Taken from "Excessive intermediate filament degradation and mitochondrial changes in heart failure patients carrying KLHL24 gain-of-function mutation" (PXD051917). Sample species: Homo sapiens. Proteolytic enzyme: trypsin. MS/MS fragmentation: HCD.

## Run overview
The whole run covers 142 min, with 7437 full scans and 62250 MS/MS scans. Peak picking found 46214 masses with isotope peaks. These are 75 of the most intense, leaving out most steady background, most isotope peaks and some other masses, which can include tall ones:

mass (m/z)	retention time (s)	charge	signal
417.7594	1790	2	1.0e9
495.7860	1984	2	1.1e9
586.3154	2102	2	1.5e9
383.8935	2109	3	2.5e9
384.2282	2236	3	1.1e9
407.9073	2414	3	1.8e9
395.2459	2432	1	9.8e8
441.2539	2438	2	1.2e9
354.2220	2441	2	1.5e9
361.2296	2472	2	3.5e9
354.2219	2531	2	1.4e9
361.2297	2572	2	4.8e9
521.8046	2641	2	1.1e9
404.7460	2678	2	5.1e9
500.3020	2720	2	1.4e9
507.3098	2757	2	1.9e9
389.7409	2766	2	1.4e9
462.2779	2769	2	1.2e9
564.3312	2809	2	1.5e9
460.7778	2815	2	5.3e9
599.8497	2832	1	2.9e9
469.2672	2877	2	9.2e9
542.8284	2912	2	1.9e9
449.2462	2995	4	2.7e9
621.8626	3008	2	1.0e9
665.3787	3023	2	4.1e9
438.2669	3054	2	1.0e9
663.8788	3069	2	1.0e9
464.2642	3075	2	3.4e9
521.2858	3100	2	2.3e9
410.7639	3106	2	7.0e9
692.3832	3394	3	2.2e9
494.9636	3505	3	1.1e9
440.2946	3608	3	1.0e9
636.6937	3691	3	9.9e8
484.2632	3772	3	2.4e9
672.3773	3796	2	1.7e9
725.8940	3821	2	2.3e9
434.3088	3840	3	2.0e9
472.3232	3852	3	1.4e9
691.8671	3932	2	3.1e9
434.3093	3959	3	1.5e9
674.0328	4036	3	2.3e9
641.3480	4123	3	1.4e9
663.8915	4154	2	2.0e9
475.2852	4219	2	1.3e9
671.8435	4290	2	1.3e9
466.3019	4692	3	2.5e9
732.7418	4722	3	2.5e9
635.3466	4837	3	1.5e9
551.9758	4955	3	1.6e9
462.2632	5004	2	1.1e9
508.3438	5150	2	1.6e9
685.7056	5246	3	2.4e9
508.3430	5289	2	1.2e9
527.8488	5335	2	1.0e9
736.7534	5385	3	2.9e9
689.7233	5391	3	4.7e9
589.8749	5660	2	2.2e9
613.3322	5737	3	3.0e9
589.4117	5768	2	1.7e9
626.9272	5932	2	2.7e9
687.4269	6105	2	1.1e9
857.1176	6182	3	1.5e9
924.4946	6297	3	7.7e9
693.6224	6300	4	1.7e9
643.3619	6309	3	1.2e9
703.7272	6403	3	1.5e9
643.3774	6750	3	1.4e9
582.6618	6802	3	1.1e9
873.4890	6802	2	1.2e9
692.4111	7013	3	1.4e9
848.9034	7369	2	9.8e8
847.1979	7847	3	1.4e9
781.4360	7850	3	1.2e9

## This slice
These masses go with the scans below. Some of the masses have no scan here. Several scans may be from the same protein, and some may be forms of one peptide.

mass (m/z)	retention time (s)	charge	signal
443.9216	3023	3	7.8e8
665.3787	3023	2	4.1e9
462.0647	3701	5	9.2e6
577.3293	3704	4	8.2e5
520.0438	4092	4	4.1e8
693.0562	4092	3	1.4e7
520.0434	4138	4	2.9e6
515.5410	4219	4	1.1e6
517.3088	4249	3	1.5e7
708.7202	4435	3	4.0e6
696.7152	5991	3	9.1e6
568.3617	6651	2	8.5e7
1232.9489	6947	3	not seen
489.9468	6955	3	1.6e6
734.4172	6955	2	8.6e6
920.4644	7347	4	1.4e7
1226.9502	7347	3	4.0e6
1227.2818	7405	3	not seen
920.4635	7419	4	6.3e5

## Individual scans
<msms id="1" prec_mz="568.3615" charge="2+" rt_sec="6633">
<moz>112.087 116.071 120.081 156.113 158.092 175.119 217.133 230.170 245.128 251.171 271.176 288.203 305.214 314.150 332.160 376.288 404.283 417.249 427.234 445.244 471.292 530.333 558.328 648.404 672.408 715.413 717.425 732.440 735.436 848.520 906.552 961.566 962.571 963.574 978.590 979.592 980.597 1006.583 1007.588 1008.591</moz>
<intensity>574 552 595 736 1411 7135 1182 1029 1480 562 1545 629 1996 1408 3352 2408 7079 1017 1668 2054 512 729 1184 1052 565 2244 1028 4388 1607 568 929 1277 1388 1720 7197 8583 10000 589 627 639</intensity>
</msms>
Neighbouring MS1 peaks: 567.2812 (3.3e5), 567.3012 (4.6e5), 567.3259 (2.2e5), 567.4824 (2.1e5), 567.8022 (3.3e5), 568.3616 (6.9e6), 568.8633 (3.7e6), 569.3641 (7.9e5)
Peptide matches:
1. [TMTpro]-VPFSLLR (confidence 99%)
Protein: Heat shock protein beta-1 (HSPB1, P04792)
Peak labels:
175.119 → y1
404.283 → b1
732.440 → y6
332.160 → internal PFS
376.288 → a1
715.413 → y6-NH3
445.244 → internal PFSL
305.214 → cleaved tag
735.436 → b4
271.176 → y2-NH3
158.092 → y1-NH3
314.150 → internal PFS-H2O
558.328 → internal PFSLL
648.404 → b3
717.425 → b4-H2O
288.203 → y2
120.081 → F immonium
112.087 → R-NH3 immonium
848.520 → b5
471.292 → y4-NH3

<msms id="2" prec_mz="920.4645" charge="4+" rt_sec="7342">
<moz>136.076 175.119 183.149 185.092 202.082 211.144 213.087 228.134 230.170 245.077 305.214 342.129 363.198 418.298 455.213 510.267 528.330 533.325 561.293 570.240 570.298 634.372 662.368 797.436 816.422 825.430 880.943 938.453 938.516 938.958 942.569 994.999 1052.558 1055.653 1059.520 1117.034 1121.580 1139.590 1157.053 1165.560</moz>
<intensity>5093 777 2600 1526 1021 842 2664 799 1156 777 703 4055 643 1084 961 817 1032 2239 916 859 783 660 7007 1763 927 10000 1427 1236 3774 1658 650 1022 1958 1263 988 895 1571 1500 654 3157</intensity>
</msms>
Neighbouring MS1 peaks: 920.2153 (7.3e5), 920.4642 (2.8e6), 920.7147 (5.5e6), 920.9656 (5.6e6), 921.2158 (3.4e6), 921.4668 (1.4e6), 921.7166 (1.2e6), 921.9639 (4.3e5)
Peptide matches:
1. [TMTpro]-LDEYLNSPLPDEIDENSMEDIK[TMTpro]FSTR (confidence 99%)
Protein: Chloride intracellular channel protein 4 (CLIC4, Q9Y696)
Peak labels:
825.430 → b4
662.368 → b3
136.076 → Y immonium
342.129 → internal PDE
938.516 → b5
1165.560 → y17++
213.087 → internal PD
183.149 → internal PL-CO
533.325 → b2
1052.558 → b6
797.436 → a4
938.958 → y13++ iso1
1121.580 → b7-H2O
185.092 → internal SP
1139.590 → b7
880.943 → y12++
1055.653 → y6
938.453 → y13++
418.298 → b1
528.330 → y6++
994.999 → y14++
202.082 → internal NS
1059.520 → y15++
455.213 → internal LPDE
816.422 → y11++
1117.034 → y16++
570.240 → internal PDEID
211.144 → internal PL
510.267 → y4
228.134 → internal LN
175.119 → y1
245.077 → internal DE
305.214 → cleaved tag
634.372 → a3
1157.053 → y17-NH3++
942.569 → y5
363.198 → y3

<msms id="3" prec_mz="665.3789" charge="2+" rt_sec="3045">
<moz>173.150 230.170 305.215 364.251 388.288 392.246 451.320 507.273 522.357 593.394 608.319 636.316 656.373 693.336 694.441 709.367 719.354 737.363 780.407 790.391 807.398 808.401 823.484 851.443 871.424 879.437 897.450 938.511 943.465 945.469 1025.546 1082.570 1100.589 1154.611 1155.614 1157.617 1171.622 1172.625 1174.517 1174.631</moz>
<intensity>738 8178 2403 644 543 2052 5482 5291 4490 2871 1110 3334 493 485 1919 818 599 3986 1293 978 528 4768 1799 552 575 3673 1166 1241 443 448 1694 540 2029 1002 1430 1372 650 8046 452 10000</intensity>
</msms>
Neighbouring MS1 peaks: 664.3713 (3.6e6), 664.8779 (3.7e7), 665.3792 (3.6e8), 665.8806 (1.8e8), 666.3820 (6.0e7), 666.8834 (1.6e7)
Peptide matches:
1. [TMTpro]-SDETAAK[TMTpro] (confidence 99%)
Protein: Heat shock protein beta-1 (HSPB1, P04792)
Peak labels:
451.320 → y1
507.273 → b2
808.401 → b5
522.357 → y2
737.363 → b4
879.437 → b6
636.316 → b3
593.394 → y3
305.215 → cleaved tag
392.246 → b1
694.441 → y4
823.484 → y5
780.407 → a5
938.511 → y6
608.319 → a3
790.391 → b5-H2O
709.367 → a4
364.251 → a1
719.354 → b4-H2O
851.443 → a6
656.373 → prec-H2O++

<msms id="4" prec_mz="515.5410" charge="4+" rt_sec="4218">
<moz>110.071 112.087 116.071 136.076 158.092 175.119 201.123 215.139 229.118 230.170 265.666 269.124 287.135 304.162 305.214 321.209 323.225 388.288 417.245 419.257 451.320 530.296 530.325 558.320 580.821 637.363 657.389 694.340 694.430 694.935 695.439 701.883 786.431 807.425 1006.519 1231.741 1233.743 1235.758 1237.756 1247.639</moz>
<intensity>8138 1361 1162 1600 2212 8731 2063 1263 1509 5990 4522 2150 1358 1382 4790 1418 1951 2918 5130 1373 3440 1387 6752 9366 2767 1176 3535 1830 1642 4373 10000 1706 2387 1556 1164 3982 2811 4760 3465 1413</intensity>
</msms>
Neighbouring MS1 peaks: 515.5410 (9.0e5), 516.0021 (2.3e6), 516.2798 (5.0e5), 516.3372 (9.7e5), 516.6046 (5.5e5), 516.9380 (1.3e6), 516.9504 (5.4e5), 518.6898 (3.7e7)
Peptide matches:
1. [TMTpro]-D[Dehydrated]GVVEITGK[TMTpro]HEER (confidence 85%)
2. anything else (confidence 15%)
Protein: Heat shock protein beta-1 (HSPB1, P04792)
Peak labels:
558.320 → b3
175.119 → y1
110.071 → H immonium
530.325 → a3
305.214 → cleaved tag
657.389 → b4
580.821 → y7++
786.431 → b5
158.092 → y1-NH3
701.883 → y9++
530.296 → y6++
304.162 → y2
112.087 → R-NH3 immonium
287.135 → y2-NH3
637.363 → y8++

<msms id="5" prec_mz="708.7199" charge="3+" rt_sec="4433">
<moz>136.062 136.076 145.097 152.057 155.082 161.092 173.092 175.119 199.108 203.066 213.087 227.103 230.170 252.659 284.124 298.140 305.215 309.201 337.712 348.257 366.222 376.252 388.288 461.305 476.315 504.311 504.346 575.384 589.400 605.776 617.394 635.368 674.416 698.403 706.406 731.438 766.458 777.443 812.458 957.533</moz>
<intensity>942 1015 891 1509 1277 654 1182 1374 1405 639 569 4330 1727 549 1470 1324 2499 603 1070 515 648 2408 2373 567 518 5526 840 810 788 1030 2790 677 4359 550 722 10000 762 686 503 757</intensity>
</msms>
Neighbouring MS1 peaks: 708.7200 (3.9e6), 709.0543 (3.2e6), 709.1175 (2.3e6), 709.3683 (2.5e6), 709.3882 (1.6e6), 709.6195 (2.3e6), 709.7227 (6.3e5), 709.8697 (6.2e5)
Peptide matches:
1. [TMTpro]-AQLGGPEAAK[TMTpro]SDETAA (confidence 99%)
Protein: Heat shock protein beta-1 (HSPB1, P04792)
Peak labels:
731.438 → b5
504.311 → b2
674.416 → b4
227.103 → internal PE
617.394 → b3
305.215 → cleaved tag
376.252 → b1
284.124 → internal GPE
199.108 → internal PE-CO
298.140 → internal PEA
155.082 → internal GP
173.092 → internal TA
145.097 → internal TA-CO
504.346 → internal AK[TMTpro]
575.384 → internal AAK[TMTpro]
589.400 → a3
766.458 → b10++
957.533 → b7
706.406 → internal AK[TMTpro]SD
635.368 → internal K[TMTpro]SD
161.092 → y2
203.066 → internal SD
476.315 → a2
348.257 → a1

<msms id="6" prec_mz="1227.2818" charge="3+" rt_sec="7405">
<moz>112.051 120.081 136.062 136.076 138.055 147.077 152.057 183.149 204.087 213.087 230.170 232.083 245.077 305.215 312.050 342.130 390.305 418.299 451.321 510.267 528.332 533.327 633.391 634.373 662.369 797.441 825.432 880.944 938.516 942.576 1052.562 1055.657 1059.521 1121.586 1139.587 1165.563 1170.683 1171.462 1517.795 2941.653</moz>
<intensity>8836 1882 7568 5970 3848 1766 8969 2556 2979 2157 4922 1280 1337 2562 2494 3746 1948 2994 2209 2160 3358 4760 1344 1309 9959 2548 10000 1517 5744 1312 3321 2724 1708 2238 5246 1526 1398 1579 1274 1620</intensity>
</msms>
Peptide matches:
1. [TMTpro]-LDEYLNSPLPDEIDENSMEDIK[TMTpro]FSTR picked at isotope +1 (confidence 99%)
Protein: Chloride intracellular channel protein 4 (CLIC4, Q9Y696)
Peak labels:
825.432 → b4
662.369 → b3
136.076 → Y immonium
938.516 → b5
1139.587 → b7
533.327 → b2
342.130 → internal PDE
528.332 → y6++
1052.562 → b6
418.299 → b1
1055.657 → y6
305.215 → cleaved tag
797.441 → a4
1121.586 → b7-H2O
510.267 → y4
213.087 → internal PD
390.305 → a1
120.081 → F immonium
1059.521 → y15++
1165.563 → y17++
880.944 → y12++
1170.683 → y7
245.077 → internal DE
942.576 → y5
634.373 → a3
1517.795 → y10

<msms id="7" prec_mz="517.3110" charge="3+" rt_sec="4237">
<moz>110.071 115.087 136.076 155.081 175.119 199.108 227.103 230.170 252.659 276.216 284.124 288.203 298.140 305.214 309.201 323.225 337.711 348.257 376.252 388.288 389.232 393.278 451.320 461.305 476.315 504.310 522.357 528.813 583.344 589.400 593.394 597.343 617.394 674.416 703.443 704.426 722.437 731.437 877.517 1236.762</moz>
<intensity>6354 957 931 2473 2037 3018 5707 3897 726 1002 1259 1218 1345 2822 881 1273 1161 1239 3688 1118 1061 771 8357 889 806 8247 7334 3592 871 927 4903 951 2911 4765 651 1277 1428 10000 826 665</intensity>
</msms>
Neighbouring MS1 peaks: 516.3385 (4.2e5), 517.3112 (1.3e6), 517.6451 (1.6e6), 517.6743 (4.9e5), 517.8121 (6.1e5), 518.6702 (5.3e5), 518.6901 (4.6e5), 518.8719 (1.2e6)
Against scan 5, this peptide measures about 574.23 Da lighter. Shared peaks include that scan's b1, b2, b3, b4 and b5.
Peptide matches:
1. [TMTpro]-AQLGGPEAAK[TMTpro] (confidence 99%)
Protein: Heat shock protein beta-1 (HSPB1, P04792)
Peak labels:
731.437 → b5
451.320 → y1
504.310 → b2
522.357 → y2
227.103 → internal PE
593.394 → y3
674.416 → b4
376.252 → b1
199.108 → internal PE-CO
617.394 → b3
305.214 → cleaved tag
155.081 → internal GP
722.437 → y4
298.140 → internal PEA
704.426 → y4-H2O
284.124 → internal GPE
348.257 → a1
589.400 → a3
476.315 → a2
703.443 → a5

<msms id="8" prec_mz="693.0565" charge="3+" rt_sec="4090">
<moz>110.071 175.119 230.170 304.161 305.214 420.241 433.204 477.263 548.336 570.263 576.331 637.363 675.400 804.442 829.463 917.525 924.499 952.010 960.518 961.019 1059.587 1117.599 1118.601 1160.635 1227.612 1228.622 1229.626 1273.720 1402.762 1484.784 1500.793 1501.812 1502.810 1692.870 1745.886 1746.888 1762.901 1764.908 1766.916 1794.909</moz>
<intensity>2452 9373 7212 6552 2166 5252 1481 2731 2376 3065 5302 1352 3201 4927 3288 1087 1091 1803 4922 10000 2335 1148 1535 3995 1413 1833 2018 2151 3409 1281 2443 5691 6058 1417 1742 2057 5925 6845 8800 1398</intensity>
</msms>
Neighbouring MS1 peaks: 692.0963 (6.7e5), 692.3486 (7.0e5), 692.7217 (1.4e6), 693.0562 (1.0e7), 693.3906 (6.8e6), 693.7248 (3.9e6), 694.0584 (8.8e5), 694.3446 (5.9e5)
Compared with scan 4, this peptide measures about 18.01 Da heavier. Recurring here: scan 4's y1, y2 and y8++. Moved by the same mass: scan 4's b3 to 576.331, b4 to 675.400, b5 to 804.442.
Peptide matches:
1. [TMTpro]-DGVVEITGK[TMTpro]HEER (confidence 99%)
Protein: Heat shock protein beta-1 (HSPB1, P04792)
Peak labels:
175.119 → y1
304.161 → y2
576.331 → b3
420.241 → b1
804.442 → b5
1160.635 → y7
1402.762 → y9
829.463 → y12++
675.400 → b4
570.263 → y4
477.263 → b2
110.071 → H immonium
548.336 → a3
1059.587 → y6
305.214 → cleaved tag
1273.720 → y8
433.204 → y3
637.363 → y8++
917.525 → b6

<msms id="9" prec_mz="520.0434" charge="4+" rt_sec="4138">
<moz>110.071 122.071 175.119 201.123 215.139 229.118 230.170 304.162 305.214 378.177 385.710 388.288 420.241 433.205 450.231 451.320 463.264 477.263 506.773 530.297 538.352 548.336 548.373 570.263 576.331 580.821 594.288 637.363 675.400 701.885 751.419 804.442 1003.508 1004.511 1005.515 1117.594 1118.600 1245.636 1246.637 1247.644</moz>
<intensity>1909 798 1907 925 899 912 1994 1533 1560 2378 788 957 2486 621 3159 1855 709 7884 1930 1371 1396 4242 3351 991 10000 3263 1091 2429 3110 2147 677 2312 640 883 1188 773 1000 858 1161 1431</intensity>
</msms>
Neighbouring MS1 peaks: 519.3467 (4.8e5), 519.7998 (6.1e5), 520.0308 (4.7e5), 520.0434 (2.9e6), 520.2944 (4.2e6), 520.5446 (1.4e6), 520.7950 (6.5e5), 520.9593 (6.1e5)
The same neutral mass as scan 8, in a different charge state. Shared peaks include scan 8's b3, b4, b5, y1, y2, y3, y4 and y8++.
Peptide matches:
1. [TMTpro]-DGVVEITGK[TMTpro]HEER (confidence 99%)
Protein: Heat shock protein beta-1 (HSPB1, P04792)
Peak labels:
576.331 → b3
477.263 → b2
548.336 → a3
580.821 → y7++
675.400 → b4
420.241 → b1
637.363 → y8++
804.442 → b5
701.885 → y9++
110.071 → H immonium
175.119 → y1
305.214 → cleaved tag
304.162 → y2
530.297 → y6++
570.263 → y4
201.123 → internal VE-CO
229.118 → internal VE
215.139 → internal IT
751.419 → y10++
433.205 → y3

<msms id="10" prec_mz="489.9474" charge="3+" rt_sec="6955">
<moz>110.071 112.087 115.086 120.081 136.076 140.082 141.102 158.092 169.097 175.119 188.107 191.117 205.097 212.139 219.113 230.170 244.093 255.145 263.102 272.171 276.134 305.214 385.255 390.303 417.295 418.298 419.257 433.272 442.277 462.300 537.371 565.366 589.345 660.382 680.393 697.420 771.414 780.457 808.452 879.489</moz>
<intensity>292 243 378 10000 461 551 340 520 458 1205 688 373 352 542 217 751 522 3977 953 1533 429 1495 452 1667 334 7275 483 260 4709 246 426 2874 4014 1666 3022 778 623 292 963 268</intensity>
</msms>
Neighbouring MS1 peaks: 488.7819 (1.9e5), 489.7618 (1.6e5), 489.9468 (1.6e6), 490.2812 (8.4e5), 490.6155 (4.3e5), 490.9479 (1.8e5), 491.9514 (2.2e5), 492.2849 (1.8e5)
Peptide matches:
1. [TMTpro]-LFDQAFGLPR (confidence 99%)
Protein: Heat shock protein beta-1 (HSPB1, P04792)
Peak labels:
120.081 → F immonium
418.298 → b1
442.277 → y4
589.345 → y5
255.145 → y2-NH3
680.393 → b3
565.366 → b2
390.303 → a1
660.382 → y6
272.171 → y2
305.214 → cleaved tag
175.119 → y1
808.452 → b4
263.102 → internal FD
771.414 → y7-NH3
244.093 → internal DQ
158.092 → y1-NH3
385.255 → y3
276.134 → internal AFG
537.371 → a2
191.117 → internal AF-CO
205.097 → internal FG
780.457 → a4
879.489 → b5
112.087 → R-NH3 immonium
219.113 → internal AF

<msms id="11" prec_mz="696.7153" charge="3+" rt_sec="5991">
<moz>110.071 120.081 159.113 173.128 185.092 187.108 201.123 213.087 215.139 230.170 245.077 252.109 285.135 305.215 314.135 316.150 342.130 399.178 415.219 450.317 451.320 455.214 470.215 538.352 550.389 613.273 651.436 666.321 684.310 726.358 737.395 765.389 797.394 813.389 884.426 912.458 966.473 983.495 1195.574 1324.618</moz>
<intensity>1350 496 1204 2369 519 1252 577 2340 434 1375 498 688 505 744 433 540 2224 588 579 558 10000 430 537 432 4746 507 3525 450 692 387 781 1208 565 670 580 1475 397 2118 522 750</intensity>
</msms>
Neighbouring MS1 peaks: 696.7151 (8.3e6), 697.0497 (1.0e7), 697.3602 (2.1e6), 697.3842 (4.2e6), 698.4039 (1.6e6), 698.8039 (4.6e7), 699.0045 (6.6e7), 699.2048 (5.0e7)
Peptide matches:
1. VSLDVNHFAPDELTVK[TMTpro] (confidence 99%)
Protein: Heat shock protein beta-1 (HSPB1, P04792)
Peak labels:
451.320 → y1
550.389 → y2
651.436 → y3
173.128 → internal SL-CO
213.087 → internal PD
342.130 → internal PDE
983.495 → b9
912.458 → b8
110.071 → H immonium
187.108 → b2
765.389 → b7
159.113 → a2
737.395 → a7
1324.618 → b12
305.215 → cleaved tag
252.109 → internal NH
399.178 → internal NHF
415.219 → b4
201.123 → internal SL
316.150 → internal SLD
470.215 → internal NHFA
1195.574 → b11
185.092 → internal PD-CO
285.135 → internal HF
245.077 → internal DE
120.081 → F immonium
215.139 → internal LT
455.214 → internal PDEL
966.473 → b9-NH3

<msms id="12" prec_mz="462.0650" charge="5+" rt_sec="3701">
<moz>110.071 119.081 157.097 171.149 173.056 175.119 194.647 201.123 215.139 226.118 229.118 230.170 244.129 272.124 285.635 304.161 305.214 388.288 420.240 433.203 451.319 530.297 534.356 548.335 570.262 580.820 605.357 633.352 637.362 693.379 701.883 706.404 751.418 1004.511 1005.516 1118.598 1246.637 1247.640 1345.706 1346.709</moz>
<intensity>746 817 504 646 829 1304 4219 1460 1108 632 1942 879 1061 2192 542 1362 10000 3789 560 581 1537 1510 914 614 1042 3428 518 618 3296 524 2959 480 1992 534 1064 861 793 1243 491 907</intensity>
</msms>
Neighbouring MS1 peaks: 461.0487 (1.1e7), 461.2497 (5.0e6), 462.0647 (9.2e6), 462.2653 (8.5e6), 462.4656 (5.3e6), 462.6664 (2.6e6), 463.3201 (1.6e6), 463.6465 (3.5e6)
Against scan 8, the neutral mass is about 229.14 Da heavier. Shared peaks include scan 8's y1, y2, y3, y4 and y8++. Shifted by that mass: scan 8's b2 to 706.404 (b4 here).
Peptide matches:
1. TK[TMTpro]DGVVEITGK[TMTpro]HEER (confidence 99%)
Protein: Heat shock protein beta-1 (HSPB1, P04792)
Peak labels:
305.214 → cleaved tag
580.820 → y7++
637.362 → y8++
701.883 → y9++
272.124 → internal DGV
751.418 → y10++
530.297 → y6++
304.161 → y2
175.119 → y1
570.262 → y4
534.356 → b2
110.071 → H immonium
433.203 → y3
285.635 → y4++
605.357 → internal K[TMTpro]DG
706.404 → b4

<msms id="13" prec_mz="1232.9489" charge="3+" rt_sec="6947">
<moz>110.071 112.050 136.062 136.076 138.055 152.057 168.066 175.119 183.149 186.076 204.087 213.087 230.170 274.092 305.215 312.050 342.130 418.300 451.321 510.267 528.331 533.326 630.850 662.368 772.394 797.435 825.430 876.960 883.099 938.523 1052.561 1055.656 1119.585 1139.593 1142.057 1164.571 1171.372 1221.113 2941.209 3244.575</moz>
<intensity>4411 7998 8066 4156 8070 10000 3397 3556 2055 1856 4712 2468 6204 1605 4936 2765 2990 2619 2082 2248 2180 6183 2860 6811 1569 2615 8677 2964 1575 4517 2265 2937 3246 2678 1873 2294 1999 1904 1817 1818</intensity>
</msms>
Peptide matches:
1. [TMTpro]-LDEYLNSPLPDEIDENSM[Oxidation]EDIK[TMTpro]FSTR picked at isotope +2 (confidence 55%)
2. [TMTpro]-LDEYLNSP[Oxidation]LPDEIDENSMEDIK[TMTpro]FSTR picked at isotope +2 (confidence 15%)
3. [TMTpro]-LDEYLNSPLP[Oxidation]DEIDENSMEDIK[TMTpro]FSTR picked at isotope +2 (confidence 15%)
Localization is not certain.
Protein: Chloride intracellular channel protein 4 (CLIC4, Q9Y696)
Peak labels under the best match:
825.430 → b4
662.368 → b3
533.326 → b2
305.215 → cleaved tag
938.523 → b5
136.076 → Y immonium
175.119 → y1
342.130 → internal PDE
1055.656 → y6
1139.593 → b7
418.300 → b1
797.435 → a4
1052.561 → b6
510.267 → y4
528.331 → y6++

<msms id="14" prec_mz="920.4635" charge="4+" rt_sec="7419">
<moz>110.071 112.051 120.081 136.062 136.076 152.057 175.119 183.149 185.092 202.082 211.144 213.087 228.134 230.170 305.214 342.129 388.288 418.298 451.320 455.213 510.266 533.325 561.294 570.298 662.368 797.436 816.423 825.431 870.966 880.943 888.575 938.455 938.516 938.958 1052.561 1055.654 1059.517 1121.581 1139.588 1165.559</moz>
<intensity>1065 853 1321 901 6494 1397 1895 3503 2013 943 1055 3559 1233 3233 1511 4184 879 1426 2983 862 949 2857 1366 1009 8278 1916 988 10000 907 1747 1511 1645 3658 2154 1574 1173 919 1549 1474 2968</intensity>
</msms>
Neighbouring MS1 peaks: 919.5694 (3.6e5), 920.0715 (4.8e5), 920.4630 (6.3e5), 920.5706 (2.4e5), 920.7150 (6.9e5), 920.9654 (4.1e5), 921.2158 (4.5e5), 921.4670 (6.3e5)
Same precursor as scan 2. Shared peaks include that scan's y1, y4, y6, y11++, y12++, y13++, y15++ and y17++.
Peptide matches:
1. [TMTpro]-LDEYLNSPLPDEIDENSMEDIK[TMTpro]FSTR (confidence 99%)
Protein: Chloride intracellular channel protein 4 (CLIC4, Q9Y696)
Peak labels:
825.431 → b4
662.368 → b3
136.076 → Y immonium
342.129 → internal PDE
938.516 → b5
213.087 → internal PD
183.149 → internal PL-CO
1165.559 → y17++
533.325 → b2
938.958 → y13++ iso1
185.092 → internal SP
797.436 → a4
175.119 → y1
880.943 → y12++
938.455 → y13++
1052.561 → b6
1121.581 → b7-H2O
305.214 → cleaved tag
1139.588 → b7
418.298 → b1
120.081 → F immonium
228.134 → internal LN
1055.654 → y6
211.144 → internal PL
816.423 → y11++
510.266 → y4
202.082 → internal NS
1059.517 → y15++
455.213 → internal LPDE

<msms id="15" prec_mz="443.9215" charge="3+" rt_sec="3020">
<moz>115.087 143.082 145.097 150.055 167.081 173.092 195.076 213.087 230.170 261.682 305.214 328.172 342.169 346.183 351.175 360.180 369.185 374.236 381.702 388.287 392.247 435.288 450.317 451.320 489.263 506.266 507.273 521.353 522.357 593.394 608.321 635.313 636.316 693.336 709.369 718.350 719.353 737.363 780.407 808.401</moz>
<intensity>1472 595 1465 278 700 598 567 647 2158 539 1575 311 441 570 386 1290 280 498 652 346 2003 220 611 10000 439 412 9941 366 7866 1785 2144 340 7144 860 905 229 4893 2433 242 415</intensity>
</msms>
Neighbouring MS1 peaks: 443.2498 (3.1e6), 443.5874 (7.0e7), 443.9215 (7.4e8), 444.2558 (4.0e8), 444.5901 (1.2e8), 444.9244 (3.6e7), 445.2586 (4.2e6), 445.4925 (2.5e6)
The same neutral mass as scan 3, at another charge and at about the same time. Shared peaks include scan 3's b1, b2, b3, b4, b5, y1, y2 and y3.
Peptide matches:
1. [TMTpro]-SDETAAK[TMTpro] (confidence 99%)
Protein: Heat shock protein beta-1 (HSPB1, P04792)
Peak labels:
451.320 → y1
507.273 → b2
522.357 → y2
636.316 → b3
719.353 → b4-H2O
737.363 → b4
608.321 → a3
392.247 → b1
593.394 → y3
305.214 → cleaved tag
115.087 → internal AA-CO
145.097 → internal TA-CO
709.369 → a4
173.092 → internal TA
143.082 → internal AA
261.682 → y2++
489.263 → b2-H2O
808.401 → b5
780.407 → a5

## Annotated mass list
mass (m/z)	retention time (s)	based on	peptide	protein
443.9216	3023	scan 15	[TMTpro]-SDETAAK[TMTpro]	HSPB1
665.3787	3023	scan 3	[TMTpro]-SDETAAK[TMTpro]	HSPB1
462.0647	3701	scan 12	TK[TMTpro]DGVVEITGK[TMTpro]HEER	HSPB1
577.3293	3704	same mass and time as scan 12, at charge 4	TK[TMTpro]DGVVEITGK[TMTpro]HEER	HSPB1
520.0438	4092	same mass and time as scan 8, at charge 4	[TMTpro]-DGVVEITGK[TMTpro]HEER	HSPB1
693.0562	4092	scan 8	[TMTpro]-DGVVEITGK[TMTpro]HEER	HSPB1
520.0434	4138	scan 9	[TMTpro]-DGVVEITGK[TMTpro]HEER	HSPB1
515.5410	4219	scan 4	[TMTpro]-D[Dehydrated]GVVEITGK[TMTpro]HEER	HSPB1
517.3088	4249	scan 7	[TMTpro]-AQLGGPEAAK[TMTpro]	HSPB1
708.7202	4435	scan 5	[TMTpro]-AQLGGPEAAK[TMTpro]SDETAA	HSPB1
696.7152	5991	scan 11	VSLDVNHFAPDELTVK[TMTpro]	HSPB1
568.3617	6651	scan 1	[TMTpro]-VPFSLLR	HSPB1
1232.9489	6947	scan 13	[TMTpro]-LDEYLNSPLPDEIDENSM[Oxidation]EDIK[TMTpro]FSTR picked at isotope +2 (site uncertain)	CLIC4
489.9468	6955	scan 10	[TMTpro]-LFDQAFGLPR	HSPB1
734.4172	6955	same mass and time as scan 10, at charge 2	[TMTpro]-LFDQAFGLPR	HSPB1
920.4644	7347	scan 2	[TMTpro]-LDEYLNSPLPDEIDENSMEDIK[TMTpro]FSTR	CLIC4
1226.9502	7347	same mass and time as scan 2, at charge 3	[TMTpro]-LDEYLNSPLPDEIDENSMEDIK[TMTpro]FSTR	CLIC4
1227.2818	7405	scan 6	[TMTpro]-LDEYLNSPLPDEIDENSMEDIK[TMTpro]FSTR picked at isotope +1	CLIC4
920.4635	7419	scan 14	[TMTpro]-LDEYLNSPLPDEIDENSMEDIK[TMTpro]FSTR	CLIC4

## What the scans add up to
- Scans 1, 3, 4, 5, 7, 8, 9, 10, 11, 12 and 15: 8 peptides of Heat shock protein beta-1 (HSPB1, P04792). These scans cover residues 6-12, 28-37, 97-127 and 189-205 of its 205 residues.